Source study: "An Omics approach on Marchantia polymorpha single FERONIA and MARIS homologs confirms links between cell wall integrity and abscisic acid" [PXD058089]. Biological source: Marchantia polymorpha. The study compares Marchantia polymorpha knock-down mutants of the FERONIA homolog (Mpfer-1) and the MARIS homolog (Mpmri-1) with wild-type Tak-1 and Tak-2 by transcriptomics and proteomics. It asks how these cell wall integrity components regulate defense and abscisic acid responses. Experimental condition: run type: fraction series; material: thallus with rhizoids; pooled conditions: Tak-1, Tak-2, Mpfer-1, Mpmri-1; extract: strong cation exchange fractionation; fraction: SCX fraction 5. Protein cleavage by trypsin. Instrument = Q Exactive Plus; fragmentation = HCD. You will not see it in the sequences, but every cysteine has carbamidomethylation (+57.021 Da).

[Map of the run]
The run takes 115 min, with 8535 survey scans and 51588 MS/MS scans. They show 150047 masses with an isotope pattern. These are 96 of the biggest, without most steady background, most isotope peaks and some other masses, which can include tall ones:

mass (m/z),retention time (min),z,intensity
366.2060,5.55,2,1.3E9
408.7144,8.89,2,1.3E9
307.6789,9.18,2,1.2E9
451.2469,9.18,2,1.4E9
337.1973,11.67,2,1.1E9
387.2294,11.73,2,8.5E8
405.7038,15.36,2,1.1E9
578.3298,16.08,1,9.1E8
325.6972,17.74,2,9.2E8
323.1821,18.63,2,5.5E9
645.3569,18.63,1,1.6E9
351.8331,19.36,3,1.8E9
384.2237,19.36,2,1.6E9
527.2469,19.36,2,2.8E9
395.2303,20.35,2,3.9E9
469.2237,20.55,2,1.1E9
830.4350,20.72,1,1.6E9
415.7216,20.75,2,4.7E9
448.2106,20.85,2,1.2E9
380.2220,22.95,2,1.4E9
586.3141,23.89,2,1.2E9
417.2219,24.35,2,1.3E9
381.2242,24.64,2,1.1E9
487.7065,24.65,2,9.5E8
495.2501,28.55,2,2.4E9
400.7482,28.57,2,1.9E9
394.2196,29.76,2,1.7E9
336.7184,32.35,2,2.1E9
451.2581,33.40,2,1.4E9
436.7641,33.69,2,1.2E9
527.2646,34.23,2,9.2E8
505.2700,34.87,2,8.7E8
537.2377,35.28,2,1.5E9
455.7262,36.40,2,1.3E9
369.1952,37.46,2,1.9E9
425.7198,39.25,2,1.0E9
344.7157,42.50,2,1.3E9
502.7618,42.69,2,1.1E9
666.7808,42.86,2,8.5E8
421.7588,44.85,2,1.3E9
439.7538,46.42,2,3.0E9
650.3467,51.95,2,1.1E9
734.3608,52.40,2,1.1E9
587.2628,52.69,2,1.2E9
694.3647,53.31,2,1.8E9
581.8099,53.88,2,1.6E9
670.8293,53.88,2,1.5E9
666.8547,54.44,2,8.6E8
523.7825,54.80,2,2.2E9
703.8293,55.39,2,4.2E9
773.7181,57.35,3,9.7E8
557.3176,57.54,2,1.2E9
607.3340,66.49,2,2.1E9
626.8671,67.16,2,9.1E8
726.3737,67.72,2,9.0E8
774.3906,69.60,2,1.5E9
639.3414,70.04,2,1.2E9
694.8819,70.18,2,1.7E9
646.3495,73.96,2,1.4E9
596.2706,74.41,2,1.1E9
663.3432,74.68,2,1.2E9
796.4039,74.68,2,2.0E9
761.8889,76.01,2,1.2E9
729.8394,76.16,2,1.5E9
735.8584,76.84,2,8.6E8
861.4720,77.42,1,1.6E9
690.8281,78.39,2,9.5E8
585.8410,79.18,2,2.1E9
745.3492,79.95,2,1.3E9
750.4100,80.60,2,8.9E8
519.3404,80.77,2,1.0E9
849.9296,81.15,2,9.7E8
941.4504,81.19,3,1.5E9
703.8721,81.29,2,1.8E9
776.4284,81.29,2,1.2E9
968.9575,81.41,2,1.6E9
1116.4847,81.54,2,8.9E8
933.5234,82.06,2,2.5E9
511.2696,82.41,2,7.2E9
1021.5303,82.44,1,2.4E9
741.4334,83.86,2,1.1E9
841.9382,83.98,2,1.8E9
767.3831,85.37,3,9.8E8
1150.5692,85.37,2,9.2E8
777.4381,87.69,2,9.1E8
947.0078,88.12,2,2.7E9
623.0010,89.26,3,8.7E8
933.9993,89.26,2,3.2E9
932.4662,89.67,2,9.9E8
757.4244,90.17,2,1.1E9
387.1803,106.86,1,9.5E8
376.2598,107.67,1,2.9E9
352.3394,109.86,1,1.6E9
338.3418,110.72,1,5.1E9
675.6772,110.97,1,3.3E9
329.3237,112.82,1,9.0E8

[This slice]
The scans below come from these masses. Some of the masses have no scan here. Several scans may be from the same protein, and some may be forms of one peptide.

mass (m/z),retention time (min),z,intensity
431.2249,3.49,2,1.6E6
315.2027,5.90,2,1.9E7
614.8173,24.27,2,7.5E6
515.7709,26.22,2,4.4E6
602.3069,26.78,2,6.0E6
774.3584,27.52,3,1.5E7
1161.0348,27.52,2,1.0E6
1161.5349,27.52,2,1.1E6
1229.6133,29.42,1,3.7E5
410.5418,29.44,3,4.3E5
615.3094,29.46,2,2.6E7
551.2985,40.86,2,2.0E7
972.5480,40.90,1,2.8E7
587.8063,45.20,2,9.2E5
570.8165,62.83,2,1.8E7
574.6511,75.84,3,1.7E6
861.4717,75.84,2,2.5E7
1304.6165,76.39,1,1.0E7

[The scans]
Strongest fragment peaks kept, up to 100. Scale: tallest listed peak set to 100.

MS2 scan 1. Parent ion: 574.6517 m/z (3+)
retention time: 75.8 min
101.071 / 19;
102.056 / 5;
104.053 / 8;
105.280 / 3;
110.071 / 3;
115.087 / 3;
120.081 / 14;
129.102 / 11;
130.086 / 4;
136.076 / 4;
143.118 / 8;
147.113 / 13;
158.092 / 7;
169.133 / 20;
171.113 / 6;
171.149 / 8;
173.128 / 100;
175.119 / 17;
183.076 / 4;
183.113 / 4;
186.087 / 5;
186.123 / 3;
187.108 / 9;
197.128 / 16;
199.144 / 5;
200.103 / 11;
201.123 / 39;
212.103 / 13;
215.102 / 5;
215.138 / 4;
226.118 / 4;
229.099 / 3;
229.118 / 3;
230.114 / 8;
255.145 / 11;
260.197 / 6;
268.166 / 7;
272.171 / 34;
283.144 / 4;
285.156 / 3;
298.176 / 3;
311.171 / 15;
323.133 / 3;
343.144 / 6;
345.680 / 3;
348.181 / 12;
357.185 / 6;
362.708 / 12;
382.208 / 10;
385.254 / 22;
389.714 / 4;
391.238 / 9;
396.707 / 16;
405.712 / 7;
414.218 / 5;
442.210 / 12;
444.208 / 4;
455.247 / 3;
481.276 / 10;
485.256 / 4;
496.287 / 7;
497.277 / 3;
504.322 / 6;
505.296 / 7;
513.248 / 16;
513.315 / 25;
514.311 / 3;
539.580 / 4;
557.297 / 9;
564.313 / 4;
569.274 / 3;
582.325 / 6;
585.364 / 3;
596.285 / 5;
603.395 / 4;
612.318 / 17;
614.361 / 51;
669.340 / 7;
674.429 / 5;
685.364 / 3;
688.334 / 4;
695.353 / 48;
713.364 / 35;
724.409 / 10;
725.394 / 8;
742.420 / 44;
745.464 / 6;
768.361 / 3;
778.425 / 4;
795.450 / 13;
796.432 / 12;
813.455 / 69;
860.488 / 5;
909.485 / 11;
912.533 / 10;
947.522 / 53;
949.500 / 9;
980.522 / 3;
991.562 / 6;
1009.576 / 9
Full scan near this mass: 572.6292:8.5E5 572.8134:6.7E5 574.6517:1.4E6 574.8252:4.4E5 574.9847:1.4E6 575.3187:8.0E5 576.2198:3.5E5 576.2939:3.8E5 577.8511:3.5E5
Putative peptide: MPNVAVTPVAQTQLPR
Chance of being right: 98%
Ion assignments:
- 101.071: imm(Q)
- 104.053: imm(M)
- 143.118: int VA-CO
- 158.092: y1-NH3
- 169.133: int PV-CO
- 171.113: int VA
- 175.119: y1
- 197.128: int PV
- 200.103: int AQ
- 212.103: int PN
- 229.099: b2
- 230.114: int QT
- 255.145: y2-NH3
- 268.166: int PVA
- 272.171: y2
- 285.156: int NVA
- 298.176: int VTP
- 311.171: int PNV
- 343.144: b3
- 362.708: y6-H2O++
- 382.208: int PNVA
- 385.254: y3
- 414.218: a4
- 442.210: b4
- 481.276: int PNVAV
- 485.256: a5
- 496.287: y4-NH3
- 505.296: y9++
- 513.248: b5
- 513.315: y4
- 582.325: int PNVAVT
- 612.318: b6
- 614.361: y5
- 695.353: b7-H2O
- 713.364: b7
- 724.409: y6-H2O
- 725.394: y6-NH3
- 742.420: y6
- 795.450: y7-H2O
- 796.432: y7-NH3
- 813.455: y7
- 909.485: b9
- 912.533: y8
- 980.522: b10
- 991.562: y9-H2O
- 1009.576: y9
Another precursor seems to contribute: TVSDAAVLMLK/2 at m/z 574.33, with y1 147.113, b2 201.123, y2 260.197, y3 391.238, y4 504.322, y6 674.429, y7 745.464, y8 860.488, y9 947.522

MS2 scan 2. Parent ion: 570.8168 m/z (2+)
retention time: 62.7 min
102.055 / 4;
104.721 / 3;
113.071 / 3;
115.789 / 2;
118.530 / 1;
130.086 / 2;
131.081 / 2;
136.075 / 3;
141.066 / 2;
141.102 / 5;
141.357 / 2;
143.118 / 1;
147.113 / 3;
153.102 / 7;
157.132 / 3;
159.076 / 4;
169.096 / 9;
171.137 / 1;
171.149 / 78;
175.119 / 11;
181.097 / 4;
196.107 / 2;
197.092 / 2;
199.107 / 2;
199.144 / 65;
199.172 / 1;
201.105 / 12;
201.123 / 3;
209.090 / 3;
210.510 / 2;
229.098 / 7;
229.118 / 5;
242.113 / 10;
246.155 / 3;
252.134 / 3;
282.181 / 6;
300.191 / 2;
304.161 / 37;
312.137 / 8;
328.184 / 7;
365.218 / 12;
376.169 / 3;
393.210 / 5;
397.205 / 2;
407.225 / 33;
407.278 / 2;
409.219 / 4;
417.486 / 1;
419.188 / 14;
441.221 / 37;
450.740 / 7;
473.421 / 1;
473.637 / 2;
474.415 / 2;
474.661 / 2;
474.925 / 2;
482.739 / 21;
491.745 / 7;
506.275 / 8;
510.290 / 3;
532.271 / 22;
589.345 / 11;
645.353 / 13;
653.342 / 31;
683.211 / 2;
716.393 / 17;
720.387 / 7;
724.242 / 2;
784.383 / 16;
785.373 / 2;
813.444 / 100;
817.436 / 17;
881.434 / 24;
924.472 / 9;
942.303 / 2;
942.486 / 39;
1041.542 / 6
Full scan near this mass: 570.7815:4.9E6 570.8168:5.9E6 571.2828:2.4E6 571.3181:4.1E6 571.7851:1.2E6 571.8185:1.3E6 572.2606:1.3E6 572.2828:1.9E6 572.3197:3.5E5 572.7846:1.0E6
Putative peptide: VVEPALLDER
Chance of being right: 99%
Ion assignments:
- 102.055: imm(E)
- 141.102: int PA-CO
- 169.096: int PA
- 171.149: a2
- 175.119: y1
- 199.144: b2
- 201.123: int VE-CO
- 229.118: int VE
- 282.181: int PAL
- 300.191: a3
- 304.161: y2
- 328.184: b3
- 397.205: int VEPA
- 407.225: y7++
- 419.188: y3
- 510.290: int PALLD
- 532.271: y4
- 645.353: y5
- 716.393: y6
- 813.444: y7
- 924.472: y8-H2O
- 942.486: y8

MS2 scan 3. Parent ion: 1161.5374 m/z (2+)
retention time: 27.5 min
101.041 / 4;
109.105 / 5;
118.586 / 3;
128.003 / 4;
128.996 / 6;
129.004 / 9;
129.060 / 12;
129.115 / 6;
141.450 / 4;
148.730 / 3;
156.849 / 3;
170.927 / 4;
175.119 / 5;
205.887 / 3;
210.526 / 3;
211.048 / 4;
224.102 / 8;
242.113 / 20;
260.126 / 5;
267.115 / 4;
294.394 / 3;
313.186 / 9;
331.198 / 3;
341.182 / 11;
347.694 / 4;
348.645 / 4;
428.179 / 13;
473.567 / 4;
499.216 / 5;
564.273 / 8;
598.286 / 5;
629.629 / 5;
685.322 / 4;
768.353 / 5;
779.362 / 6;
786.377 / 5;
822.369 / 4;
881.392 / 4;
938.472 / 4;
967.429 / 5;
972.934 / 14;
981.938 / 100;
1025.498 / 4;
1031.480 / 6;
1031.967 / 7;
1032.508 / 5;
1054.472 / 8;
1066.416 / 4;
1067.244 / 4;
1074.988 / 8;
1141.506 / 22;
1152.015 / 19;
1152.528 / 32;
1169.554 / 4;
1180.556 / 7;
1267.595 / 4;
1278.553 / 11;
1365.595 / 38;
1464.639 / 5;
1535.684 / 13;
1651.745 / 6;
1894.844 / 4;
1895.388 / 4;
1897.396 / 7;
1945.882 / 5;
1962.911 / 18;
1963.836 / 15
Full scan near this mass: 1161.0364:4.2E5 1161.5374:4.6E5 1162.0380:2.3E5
Putative peptide: ATSVPSQDAVSHSSSTSQSTNSR selected as M+1
Chance of being right: 99%
Ion assignments:
- 175.119: y1
- 242.113: b3-H2O
- 260.126: b3
- 341.182: b4-H2O
- 428.179: int PSQD
- 499.216: int PSQDA
- 564.273: y5
- 598.286: int PSQDAV
- 768.353: y15++
- 779.362: y7
- 786.377: b8
- 881.392: y17-NH3++
- 938.472: b10-H2O
- 967.429: y9
- 972.934: y19-H2O++
- 981.938: y19++
- 1025.498: b11-H2O
- 1031.480: y20++
- 1054.472: y10
- 1074.988: y21++
- 1141.506: y11
- 1152.015: p-H2O++
- 1152.528: p-NH3++
- 1180.556: b12
- 1267.595: b13
- 1278.553: y12
- 1365.595: y13
- 1464.639: y14
- 1535.684: y15
- 1945.882: b20
- 1962.911: y19

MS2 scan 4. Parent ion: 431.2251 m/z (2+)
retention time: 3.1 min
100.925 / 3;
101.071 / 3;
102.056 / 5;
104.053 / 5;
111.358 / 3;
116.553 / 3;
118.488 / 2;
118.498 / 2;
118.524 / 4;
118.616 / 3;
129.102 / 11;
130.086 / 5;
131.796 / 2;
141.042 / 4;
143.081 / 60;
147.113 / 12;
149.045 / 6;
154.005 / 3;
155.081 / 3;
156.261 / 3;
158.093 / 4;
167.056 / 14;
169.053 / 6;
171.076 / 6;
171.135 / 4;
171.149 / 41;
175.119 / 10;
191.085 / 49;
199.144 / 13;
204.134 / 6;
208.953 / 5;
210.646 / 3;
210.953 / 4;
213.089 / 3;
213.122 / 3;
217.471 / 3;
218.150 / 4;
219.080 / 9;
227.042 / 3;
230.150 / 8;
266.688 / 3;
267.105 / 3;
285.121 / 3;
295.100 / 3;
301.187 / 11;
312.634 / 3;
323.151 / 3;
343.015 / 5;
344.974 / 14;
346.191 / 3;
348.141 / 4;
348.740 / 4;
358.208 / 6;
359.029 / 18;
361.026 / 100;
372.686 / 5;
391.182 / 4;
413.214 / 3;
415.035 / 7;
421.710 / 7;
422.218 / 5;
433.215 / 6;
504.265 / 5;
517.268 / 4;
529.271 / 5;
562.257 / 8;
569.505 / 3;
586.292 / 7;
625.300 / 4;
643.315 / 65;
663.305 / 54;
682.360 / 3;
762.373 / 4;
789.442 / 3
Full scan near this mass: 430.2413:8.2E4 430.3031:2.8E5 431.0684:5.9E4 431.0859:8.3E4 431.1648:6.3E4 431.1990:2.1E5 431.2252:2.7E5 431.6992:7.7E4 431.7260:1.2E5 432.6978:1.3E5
Putative peptide: VVTESNGR
Chance of being right: 80%
Ion assignments:
- 102.056: imm(E)
- 158.093: y1-NH3
- 171.149: a2
- 175.119: y1
- 199.144: b2
- 323.151: y6-H2O++
- 372.686: y7-H2O++
- 422.218: p-H2O++
- 433.215: y4
- 562.257: y5
- 663.305: y6
- 762.373: y7

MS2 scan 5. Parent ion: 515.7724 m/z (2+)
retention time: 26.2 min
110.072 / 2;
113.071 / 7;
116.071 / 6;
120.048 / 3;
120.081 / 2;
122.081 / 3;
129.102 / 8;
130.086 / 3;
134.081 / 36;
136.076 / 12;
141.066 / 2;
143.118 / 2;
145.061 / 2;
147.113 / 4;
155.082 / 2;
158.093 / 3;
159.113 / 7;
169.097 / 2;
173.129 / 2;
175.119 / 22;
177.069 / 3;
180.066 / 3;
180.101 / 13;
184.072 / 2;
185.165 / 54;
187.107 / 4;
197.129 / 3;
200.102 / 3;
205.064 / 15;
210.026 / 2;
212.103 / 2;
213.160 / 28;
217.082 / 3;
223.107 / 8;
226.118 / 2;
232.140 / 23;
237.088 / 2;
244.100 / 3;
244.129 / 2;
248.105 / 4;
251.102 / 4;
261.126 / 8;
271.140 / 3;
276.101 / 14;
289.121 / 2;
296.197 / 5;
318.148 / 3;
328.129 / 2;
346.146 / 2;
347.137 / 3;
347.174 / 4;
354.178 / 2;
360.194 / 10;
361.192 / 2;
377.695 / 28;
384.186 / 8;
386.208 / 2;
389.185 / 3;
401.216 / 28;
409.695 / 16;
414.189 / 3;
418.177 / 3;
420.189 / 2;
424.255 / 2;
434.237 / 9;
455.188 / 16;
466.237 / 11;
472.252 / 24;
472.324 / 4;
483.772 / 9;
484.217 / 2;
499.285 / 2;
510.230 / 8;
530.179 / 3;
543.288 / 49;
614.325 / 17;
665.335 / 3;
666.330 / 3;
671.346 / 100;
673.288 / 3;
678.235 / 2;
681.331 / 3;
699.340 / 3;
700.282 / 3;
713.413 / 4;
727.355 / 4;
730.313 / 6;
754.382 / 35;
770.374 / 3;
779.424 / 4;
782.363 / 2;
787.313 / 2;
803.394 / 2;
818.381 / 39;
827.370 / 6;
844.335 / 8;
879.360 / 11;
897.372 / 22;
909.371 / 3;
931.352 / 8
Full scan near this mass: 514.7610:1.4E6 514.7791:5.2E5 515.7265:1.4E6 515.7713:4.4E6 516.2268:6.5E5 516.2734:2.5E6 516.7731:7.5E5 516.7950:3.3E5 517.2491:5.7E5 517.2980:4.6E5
Putative peptide: VLM[Oxidation]GAAAPER
Chance of being right: 99%
Ion assignments:
- 158.093: y1-NH3
- 169.097: int AP
- 175.119: y1
- 177.069: int M[Oxidation]G-CO
- 185.165: a2
- 200.102: int GAA
- 205.064: int M[Oxidation]G
- 213.160: b2
- 261.126: int LM[Oxidation]
- 271.140: int GAAA
- 276.101: int M[Oxidation]GA
- 296.197: b3-CH4SO
- 318.148: int LM[Oxidation]G
- 347.137: int M[Oxidation]GAA
- 360.194: b3
- 377.695: y8-CH4SO++
- 384.186: y3-NH3
- 389.185: int LM[Oxidation]GA
- 401.216: y3
- 409.695: y8++
- 424.255: b5-CH4SO
- 434.237: y9-CH4SO++
- 466.237: y9++
- 472.252: y4
- 483.772: p-CH4SO++
- 543.288: y5
- 614.325: y6
- 671.346: y7
- 754.382: y8-CH4SO
- 818.381: y8

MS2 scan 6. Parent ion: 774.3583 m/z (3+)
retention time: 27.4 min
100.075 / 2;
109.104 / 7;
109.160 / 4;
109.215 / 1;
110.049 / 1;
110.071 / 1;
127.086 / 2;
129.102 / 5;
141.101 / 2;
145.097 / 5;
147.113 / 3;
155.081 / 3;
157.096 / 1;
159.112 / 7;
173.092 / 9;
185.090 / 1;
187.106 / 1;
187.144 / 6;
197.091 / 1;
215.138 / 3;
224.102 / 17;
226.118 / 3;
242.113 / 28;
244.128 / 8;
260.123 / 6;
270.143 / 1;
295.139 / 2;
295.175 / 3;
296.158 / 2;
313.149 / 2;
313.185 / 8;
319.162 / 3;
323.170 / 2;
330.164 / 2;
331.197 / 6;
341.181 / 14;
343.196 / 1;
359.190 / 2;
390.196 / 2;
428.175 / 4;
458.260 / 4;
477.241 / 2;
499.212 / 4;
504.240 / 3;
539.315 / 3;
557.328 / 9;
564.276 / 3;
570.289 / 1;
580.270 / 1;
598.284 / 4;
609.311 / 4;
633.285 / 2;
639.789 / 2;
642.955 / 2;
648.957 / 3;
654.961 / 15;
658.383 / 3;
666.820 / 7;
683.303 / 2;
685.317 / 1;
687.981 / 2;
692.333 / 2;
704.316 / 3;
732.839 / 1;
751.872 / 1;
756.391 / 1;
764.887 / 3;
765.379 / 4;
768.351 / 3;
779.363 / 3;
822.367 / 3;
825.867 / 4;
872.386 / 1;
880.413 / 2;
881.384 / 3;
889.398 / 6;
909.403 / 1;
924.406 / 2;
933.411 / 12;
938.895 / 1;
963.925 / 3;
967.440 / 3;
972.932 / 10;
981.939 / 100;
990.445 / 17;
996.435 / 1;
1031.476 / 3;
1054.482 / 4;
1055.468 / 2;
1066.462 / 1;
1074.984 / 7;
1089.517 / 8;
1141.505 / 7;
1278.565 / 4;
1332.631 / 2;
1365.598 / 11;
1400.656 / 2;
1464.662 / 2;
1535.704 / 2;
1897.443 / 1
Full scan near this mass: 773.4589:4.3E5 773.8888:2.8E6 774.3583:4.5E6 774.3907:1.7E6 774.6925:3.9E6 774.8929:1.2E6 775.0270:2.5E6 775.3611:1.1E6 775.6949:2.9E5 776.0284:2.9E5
Putative peptide: ATSVPSQDAVSHSSSTSQSTNSR
Chance of being right: 99%
Ion assignments:
- 110.071: imm(H)
- 145.097: a2
- 155.081: b2-H2O
- 157.096: int PS-CO
- 159.112: int SV-CO
- 173.092: b2
- 185.090: int PS
- 187.106: int SV
- 242.113: b3-H2O
- 260.123: b3
- 295.139: int PSQ-H2O
- 313.149: int PSQ
- 331.197: a4
- 341.181: b4-H2O
- 359.190: b4
- 428.175: int PSQD
- 477.241: y4
- 499.212: int PSQDA
- 564.276: y5
- 598.284: int PSQDAV
- 639.789: y12++
- 683.303: y13++
- 687.981: y20+++
- 692.333: y6
- 732.839: y14++
- 768.351: y15++
- 779.363: y7
- 825.867: y16++
- 880.413: y8
- 881.384: y17-NH3++
- 924.406: y18-H2O++
- 933.411: y18++
- 967.440: y9
- 972.932: y19-H2O++
- 981.939: y19++
- 1031.476: y20++
- 1054.482: y10
- 1074.984: y21++
- 1141.505: y11
- 1278.565: y12
- 1365.598: y13
- 1464.662: y14
- 1535.704: y15

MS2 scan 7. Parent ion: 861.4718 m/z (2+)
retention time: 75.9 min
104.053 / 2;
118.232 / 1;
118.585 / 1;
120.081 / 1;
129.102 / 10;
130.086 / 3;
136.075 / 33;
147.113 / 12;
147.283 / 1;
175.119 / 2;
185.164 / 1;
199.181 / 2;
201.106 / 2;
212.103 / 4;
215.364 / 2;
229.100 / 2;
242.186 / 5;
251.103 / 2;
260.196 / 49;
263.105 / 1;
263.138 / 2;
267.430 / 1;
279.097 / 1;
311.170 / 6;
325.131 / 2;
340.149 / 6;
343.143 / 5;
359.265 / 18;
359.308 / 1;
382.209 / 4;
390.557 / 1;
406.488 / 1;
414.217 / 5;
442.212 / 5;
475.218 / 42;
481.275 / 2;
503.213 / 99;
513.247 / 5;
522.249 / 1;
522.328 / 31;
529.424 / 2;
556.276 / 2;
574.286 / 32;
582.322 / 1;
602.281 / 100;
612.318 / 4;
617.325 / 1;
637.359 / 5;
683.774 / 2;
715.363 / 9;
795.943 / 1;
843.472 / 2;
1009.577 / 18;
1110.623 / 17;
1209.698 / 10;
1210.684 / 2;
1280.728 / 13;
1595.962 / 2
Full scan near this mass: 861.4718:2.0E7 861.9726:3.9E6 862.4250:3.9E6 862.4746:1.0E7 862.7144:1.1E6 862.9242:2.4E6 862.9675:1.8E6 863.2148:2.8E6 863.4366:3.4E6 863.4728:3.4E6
Same neutral mass as scan 1, at another charge and at about the same time. Shared peaks include that scan's b2, b3, b4, b5, b6, y1 and y9.
Putative peptide: MPNVAVTPVAQTQLPR
Chance of being right: 90%
Ion assignments:
- 104.053: imm(M)
- 175.119: y1
- 201.106: a2
- 229.100: b2
- 325.131: b3-H2O
- 343.143: b3
- 414.217: a4
- 442.212: b4
- 513.247: b5
- 612.318: b6
- 795.943: y15++
- 1009.577: y9
- 1110.623: y10
- 1209.698: y11
- 1280.728: y12

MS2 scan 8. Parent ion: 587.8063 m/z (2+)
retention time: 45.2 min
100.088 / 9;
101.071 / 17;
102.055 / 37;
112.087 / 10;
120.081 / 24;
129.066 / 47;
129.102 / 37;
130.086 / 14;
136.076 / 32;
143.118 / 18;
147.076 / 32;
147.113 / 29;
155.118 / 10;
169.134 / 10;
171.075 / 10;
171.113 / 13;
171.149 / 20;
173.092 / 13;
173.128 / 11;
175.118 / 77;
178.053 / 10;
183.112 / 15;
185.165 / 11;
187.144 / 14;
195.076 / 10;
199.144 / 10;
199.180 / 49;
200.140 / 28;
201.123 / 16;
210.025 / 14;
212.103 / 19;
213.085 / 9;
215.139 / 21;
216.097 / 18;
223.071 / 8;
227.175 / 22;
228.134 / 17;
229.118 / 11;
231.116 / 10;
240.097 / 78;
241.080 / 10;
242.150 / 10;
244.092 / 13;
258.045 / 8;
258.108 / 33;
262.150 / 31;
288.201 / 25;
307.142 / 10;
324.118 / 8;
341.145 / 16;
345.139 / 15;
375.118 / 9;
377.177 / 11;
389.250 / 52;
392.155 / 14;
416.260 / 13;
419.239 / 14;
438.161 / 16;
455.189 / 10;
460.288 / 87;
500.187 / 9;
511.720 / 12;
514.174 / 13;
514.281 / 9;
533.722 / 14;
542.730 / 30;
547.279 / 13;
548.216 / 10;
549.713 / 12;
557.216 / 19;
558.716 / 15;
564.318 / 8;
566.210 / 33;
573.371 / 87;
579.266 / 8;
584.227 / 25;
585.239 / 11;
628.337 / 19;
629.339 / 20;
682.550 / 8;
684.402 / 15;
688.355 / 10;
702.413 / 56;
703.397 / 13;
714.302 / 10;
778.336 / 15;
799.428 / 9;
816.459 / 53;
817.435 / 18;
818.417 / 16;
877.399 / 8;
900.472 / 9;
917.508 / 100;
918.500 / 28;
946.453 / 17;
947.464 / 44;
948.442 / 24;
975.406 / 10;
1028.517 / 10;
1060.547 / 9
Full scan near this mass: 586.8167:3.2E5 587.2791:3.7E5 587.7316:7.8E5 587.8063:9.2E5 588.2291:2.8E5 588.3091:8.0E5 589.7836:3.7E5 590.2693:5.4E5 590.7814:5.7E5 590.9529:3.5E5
Putative peptide: EQTNELATLR
Chance of being right: 99%
Ion assignments:
- 101.071: imm(Q)
- 102.055: a1
- 112.087: imm(R-NH3)
- 175.118: y1
- 240.097: b2-H2O
- 241.080: b2-NH3
- 258.108: b2
- 288.201: y2
- 341.145: b3-H2O
- 345.139: int TNE
- 389.250: y3
- 455.189: b4-H2O
- 460.288: y4
- 514.281: y9-H2O++
- 573.371: y5
- 584.227: b5-H2O
- 684.402: y6-H2O
- 702.413: y6
- 799.428: y7-NH3
- 816.459: y7
- 900.472: y8-NH3
- 917.508: y8

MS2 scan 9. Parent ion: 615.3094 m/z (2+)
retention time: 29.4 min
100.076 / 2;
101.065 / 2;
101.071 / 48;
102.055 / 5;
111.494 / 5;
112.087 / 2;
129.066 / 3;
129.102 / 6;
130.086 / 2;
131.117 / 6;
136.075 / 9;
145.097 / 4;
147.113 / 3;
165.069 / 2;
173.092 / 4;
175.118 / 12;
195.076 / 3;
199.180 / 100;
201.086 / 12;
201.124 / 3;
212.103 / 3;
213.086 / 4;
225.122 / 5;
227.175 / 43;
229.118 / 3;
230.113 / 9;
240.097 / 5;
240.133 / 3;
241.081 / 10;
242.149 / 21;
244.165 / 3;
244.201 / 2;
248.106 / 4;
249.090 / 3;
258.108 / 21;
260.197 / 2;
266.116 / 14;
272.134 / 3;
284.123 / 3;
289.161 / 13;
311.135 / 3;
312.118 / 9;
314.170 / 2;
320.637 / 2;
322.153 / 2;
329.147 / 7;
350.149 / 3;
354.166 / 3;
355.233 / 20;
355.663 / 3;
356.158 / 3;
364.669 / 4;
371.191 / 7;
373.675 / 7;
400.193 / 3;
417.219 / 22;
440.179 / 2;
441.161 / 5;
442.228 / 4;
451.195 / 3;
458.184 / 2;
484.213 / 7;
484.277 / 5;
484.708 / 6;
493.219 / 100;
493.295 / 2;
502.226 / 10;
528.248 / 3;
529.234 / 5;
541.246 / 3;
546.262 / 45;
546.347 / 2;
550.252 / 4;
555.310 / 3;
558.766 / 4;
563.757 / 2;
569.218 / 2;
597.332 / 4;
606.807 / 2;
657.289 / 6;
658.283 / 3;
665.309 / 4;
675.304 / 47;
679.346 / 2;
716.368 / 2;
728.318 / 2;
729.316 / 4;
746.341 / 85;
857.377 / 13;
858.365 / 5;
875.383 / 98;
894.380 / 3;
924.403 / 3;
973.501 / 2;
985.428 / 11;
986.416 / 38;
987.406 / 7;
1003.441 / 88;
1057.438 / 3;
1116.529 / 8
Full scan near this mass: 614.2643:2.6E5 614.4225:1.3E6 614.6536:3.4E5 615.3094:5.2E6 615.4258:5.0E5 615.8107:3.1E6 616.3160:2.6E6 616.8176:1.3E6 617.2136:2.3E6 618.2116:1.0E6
Putative peptide: LLQEAEEQNR
Chance of being right: 99%
Ion assignments:
- 101.071: imm(Q)
- 102.055: imm(E)
- 112.087: imm(R-NH3)
- 173.092: int EA-CO
- 175.118: y1
- 199.180: a2
- 201.086: int EA
- 227.175: b2
- 230.113: int QE-CO
- 240.097: int QE-H2O
- 242.149: int LQ
- 258.108: int QE
- 272.134: y2-NH3
- 289.161: y2
- 329.147: y5-H2O++
- 355.233: b3
- 364.669: y6-H2O++
- 371.191: int LQE
- 373.675: y6++
- 400.193: y3-NH3
- 417.219: y3
- 442.228: int LQEA
- 458.184: int QEAE
- 484.277: b4
- 493.219: y8-H2O++
- 502.226: y8++
- 528.248: y4-H2O
- 529.234: y4-NH3
- 546.262: y4
- 550.252: y9-NH3++
- 555.310: b5
- 558.766: y9++
- 657.289: y5-H2O
- 658.283: y5-NH3
- 675.304: y5
- 729.316: y6-NH3
- 746.341: y6
- 857.377: y7-H2O
- 858.365: y7-NH3
- 875.383: y7
- 985.428: y8-H2O
- 986.416: y8-NH3
- 1003.441: y8
- 1116.529: y9

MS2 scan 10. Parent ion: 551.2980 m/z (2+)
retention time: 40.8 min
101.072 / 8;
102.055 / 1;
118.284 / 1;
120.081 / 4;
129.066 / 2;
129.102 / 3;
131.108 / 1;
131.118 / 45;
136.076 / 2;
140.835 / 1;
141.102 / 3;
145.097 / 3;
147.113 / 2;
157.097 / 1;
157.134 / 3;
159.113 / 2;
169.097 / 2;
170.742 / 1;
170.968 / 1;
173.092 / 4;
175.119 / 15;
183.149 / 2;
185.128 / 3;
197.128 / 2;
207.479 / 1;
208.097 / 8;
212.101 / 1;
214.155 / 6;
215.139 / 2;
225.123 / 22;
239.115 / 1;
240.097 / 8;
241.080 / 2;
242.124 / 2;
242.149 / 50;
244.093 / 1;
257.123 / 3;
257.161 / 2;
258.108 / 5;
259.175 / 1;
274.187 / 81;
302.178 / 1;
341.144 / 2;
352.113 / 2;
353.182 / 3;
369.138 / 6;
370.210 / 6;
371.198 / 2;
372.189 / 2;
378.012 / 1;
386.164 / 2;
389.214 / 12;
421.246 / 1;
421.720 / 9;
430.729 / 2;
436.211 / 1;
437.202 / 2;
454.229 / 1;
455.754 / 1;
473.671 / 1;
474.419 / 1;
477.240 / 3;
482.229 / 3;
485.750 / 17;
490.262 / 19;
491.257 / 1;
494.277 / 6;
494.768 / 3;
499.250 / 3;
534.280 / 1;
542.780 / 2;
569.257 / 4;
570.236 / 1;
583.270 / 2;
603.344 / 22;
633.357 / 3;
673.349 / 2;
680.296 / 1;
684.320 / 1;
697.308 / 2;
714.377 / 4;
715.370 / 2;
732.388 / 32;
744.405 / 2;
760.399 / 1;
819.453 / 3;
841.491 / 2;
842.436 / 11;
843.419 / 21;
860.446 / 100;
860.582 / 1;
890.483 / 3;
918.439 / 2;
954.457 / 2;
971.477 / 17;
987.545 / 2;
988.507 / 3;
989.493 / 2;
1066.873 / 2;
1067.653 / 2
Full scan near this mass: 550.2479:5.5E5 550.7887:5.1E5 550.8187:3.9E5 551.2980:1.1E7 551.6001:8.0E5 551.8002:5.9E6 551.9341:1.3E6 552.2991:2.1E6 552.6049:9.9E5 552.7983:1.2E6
Putative peptide: LQQELTDVR
Chance of being right: 99%
Ion assignments:
- 101.072: imm(Q)
- 102.055: imm(E)
- 175.119: y1
- 197.128: int LT-H2O
- 214.155: a2
- 215.139: int LT
- 225.123: b2-NH3
- 240.097: int QE-H2O
- 242.149: b2
- 257.123: int QQ
- 257.161: y2-NH3
- 258.108: int QE
- 274.187: y2
- 302.178: y5++
- 353.182: b3-NH3
- 370.210: b3
- 372.189: y3-NH3
- 386.164: int QQE
- 389.214: y3
- 421.720: y7-H2O++
- 430.729: y7++
- 485.750: y8-H2O++
- 490.262: y4
- 499.250: b4
- 542.780: p-NH3++
- 603.344: y5
- 714.377: y6-H2O
- 732.388: y6
- 842.436: y7-H2O
- 843.419: y7-NH3
- 860.446: y7
- 971.477: y8-NH3
- 988.507: y8

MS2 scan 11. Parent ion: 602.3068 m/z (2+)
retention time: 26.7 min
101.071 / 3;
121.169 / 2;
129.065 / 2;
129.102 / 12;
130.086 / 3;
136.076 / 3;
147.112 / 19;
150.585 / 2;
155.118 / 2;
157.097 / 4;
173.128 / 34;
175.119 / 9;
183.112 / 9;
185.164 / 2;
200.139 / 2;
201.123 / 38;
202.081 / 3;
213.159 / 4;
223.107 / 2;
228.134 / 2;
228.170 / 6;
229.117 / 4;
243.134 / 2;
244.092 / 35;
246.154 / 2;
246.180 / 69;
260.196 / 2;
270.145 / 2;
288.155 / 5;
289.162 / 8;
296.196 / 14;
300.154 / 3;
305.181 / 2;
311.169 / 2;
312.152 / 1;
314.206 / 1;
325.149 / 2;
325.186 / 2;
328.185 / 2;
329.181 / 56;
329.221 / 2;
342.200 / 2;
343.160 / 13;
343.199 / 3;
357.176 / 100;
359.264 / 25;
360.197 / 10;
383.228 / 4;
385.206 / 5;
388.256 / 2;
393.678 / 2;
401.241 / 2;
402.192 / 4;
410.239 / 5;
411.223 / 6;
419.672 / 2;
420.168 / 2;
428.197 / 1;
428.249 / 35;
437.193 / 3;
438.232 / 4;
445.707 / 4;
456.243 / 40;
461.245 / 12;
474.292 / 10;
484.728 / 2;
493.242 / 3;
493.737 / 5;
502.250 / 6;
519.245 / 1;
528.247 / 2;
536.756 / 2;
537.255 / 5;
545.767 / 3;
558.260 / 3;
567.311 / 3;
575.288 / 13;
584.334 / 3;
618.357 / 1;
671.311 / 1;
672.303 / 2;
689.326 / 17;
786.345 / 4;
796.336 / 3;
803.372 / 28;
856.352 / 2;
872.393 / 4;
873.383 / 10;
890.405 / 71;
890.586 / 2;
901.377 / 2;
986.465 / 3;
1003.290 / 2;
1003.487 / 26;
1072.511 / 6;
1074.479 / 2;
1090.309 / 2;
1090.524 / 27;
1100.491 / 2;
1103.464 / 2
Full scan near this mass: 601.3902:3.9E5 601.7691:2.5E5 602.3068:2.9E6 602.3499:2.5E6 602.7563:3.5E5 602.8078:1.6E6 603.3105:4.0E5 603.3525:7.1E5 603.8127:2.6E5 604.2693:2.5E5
Putative peptide: ISLSNNNTANR
Chance of being right: 99%
Ion assignments:
- 173.128: a2
- 175.119: y1
- 183.112: b2-H2O
- 201.123: b2
- 202.081: int SN
- 270.145: int SLS-H2O
- 288.155: int SLS
- 289.162: y2
- 296.196: b3-H2O
- 314.206: b3
- 360.197: y3
- 383.228: b4-H2O
- 393.678: y7-NH3++
- 401.241: b4
- 402.192: y7++
- 437.193: y8-NH3++
- 445.707: y8++
- 461.245: y4
- 493.242: y9-H2O++
- 493.737: y9-NH3++
- 502.250: y9++
- 536.756: y10-H2O++
- 537.255: y10-NH3++
- 545.767: y10++
- 558.260: y5-NH3
- 575.288: y5
- 671.311: y6-H2O
- 672.303: y6-NH3
- 689.326: y6
- 786.345: y7-NH3
- 803.372: y7
- 872.393: y8-H2O
- 873.383: y8-NH3
- 890.405: y8
- 986.465: y9-NH3
- 1003.487: y9
- 1072.511: y10-H2O
- 1090.524: y10

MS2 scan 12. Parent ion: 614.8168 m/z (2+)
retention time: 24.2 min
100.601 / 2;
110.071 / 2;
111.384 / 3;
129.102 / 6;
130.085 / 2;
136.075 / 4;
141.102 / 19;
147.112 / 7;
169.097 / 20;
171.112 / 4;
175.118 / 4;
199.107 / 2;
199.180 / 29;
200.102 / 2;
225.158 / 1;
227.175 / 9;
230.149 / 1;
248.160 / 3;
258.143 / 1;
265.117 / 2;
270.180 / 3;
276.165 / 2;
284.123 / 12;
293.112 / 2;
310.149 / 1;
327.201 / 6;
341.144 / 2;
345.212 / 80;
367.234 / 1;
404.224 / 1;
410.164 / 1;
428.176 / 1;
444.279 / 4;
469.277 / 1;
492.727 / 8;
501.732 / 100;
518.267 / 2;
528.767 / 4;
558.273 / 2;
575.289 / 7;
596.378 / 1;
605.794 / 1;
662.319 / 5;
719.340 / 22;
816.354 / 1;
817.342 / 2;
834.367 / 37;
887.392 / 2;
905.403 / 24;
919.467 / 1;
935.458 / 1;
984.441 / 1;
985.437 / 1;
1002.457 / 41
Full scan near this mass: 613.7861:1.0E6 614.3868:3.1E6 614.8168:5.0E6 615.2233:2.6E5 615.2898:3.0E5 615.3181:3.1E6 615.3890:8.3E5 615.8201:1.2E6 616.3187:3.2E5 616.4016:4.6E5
Putative peptide: IIPADGSGNQTR
Chance of being right: 99%
Ion assignments:
- 141.102: int PA-CO
- 169.097: int PA
- 175.118: y1
- 199.180: a2
- 227.175: b2
- 276.165: y2
- 284.123: int PAD
- 341.144: int PADG
- 404.224: y3
- 428.176: int PADGS
- 492.727: y10-H2O++
- 501.732: y10++
- 518.267: y4
- 558.273: y11++
- 575.289: y5
- 662.319: y6
- 719.340: y7
- 816.354: y8-H2O
- 817.342: y8-NH3
- 834.367: y8
- 887.392: y9-H2O
- 905.403: y9
- 935.458: b10-H2O
- 984.441: y10-H2O
- 985.437: y10-NH3
- 1002.457: y10

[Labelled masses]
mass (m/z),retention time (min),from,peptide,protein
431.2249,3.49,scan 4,VVTESNGR (uncertain),"DUF7725 domain-containing protein (A0A2R6XDM8), if the peptide is right"
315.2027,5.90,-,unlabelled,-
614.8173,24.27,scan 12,IIPADGSGNQTR,DUF7725 domain-containing protein (A0A2R6XDM8)
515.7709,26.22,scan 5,VLM[Oxidation]GAAAPER,DUF7725 domain-containing protein (A0A2R6XDM8)
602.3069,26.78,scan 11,ISLSNNNTANR,DUF7725 domain-containing protein (A0A2R6XDM8)
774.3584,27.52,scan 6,ATSVPSQDAVSHSSSTSQSTNSR,DUF7725 domain-containing protein (A0A2R6XDM8)
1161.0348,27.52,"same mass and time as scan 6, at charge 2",ATSVPSQDAVSHSSSTSQSTNSR,DUF7725 domain-containing protein (A0A2R6XDM8)
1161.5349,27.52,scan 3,ATSVPSQDAVSHSSSTSQSTNSR selected as M+1,DUF7725 domain-containing protein (A0A2R6XDM8)
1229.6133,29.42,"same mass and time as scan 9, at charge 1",LLQEAEEQNR,DUF7725 domain-containing protein (A0A2R6XDM8)
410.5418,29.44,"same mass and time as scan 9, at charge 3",LLQEAEEQNR,DUF7725 domain-containing protein (A0A2R6XDM8)
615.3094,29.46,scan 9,LLQEAEEQNR,DUF7725 domain-containing protein (A0A2R6XDM8)
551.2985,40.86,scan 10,LQQELTDVR,DUF7725 domain-containing protein (A0A2R6XDM8)
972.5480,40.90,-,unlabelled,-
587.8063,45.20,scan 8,EQTNELATLR,DUF7725 domain-containing protein (A0A2R6XDM8)
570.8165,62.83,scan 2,VVEPALLDER,DUF7725 domain-containing protein (A0A2R6XDM8)
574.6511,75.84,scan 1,MPNVAVTPVAQTQLPR,DUF7725 domain-containing protein (A0A2R6XDM8)
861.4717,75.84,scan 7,MPNVAVTPVAQTQLPR,DUF7725 domain-containing protein (A0A2R6XDM8)
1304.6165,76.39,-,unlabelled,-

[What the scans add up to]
- Scans 1, 2, 3, 5, 6, 7, 8, 9, 10, 11 and 12: 9 peptides of DUF7725 domain-containing protein (MARPO_0021s0043, A0A2R6XDM8). These scans cover residues 37-48, 252-261, 302-311, 384-392, 397-406, 434-444, 836-845, 945-960 and 976-998 of its 1109 residues. Scan 4 may belong here too.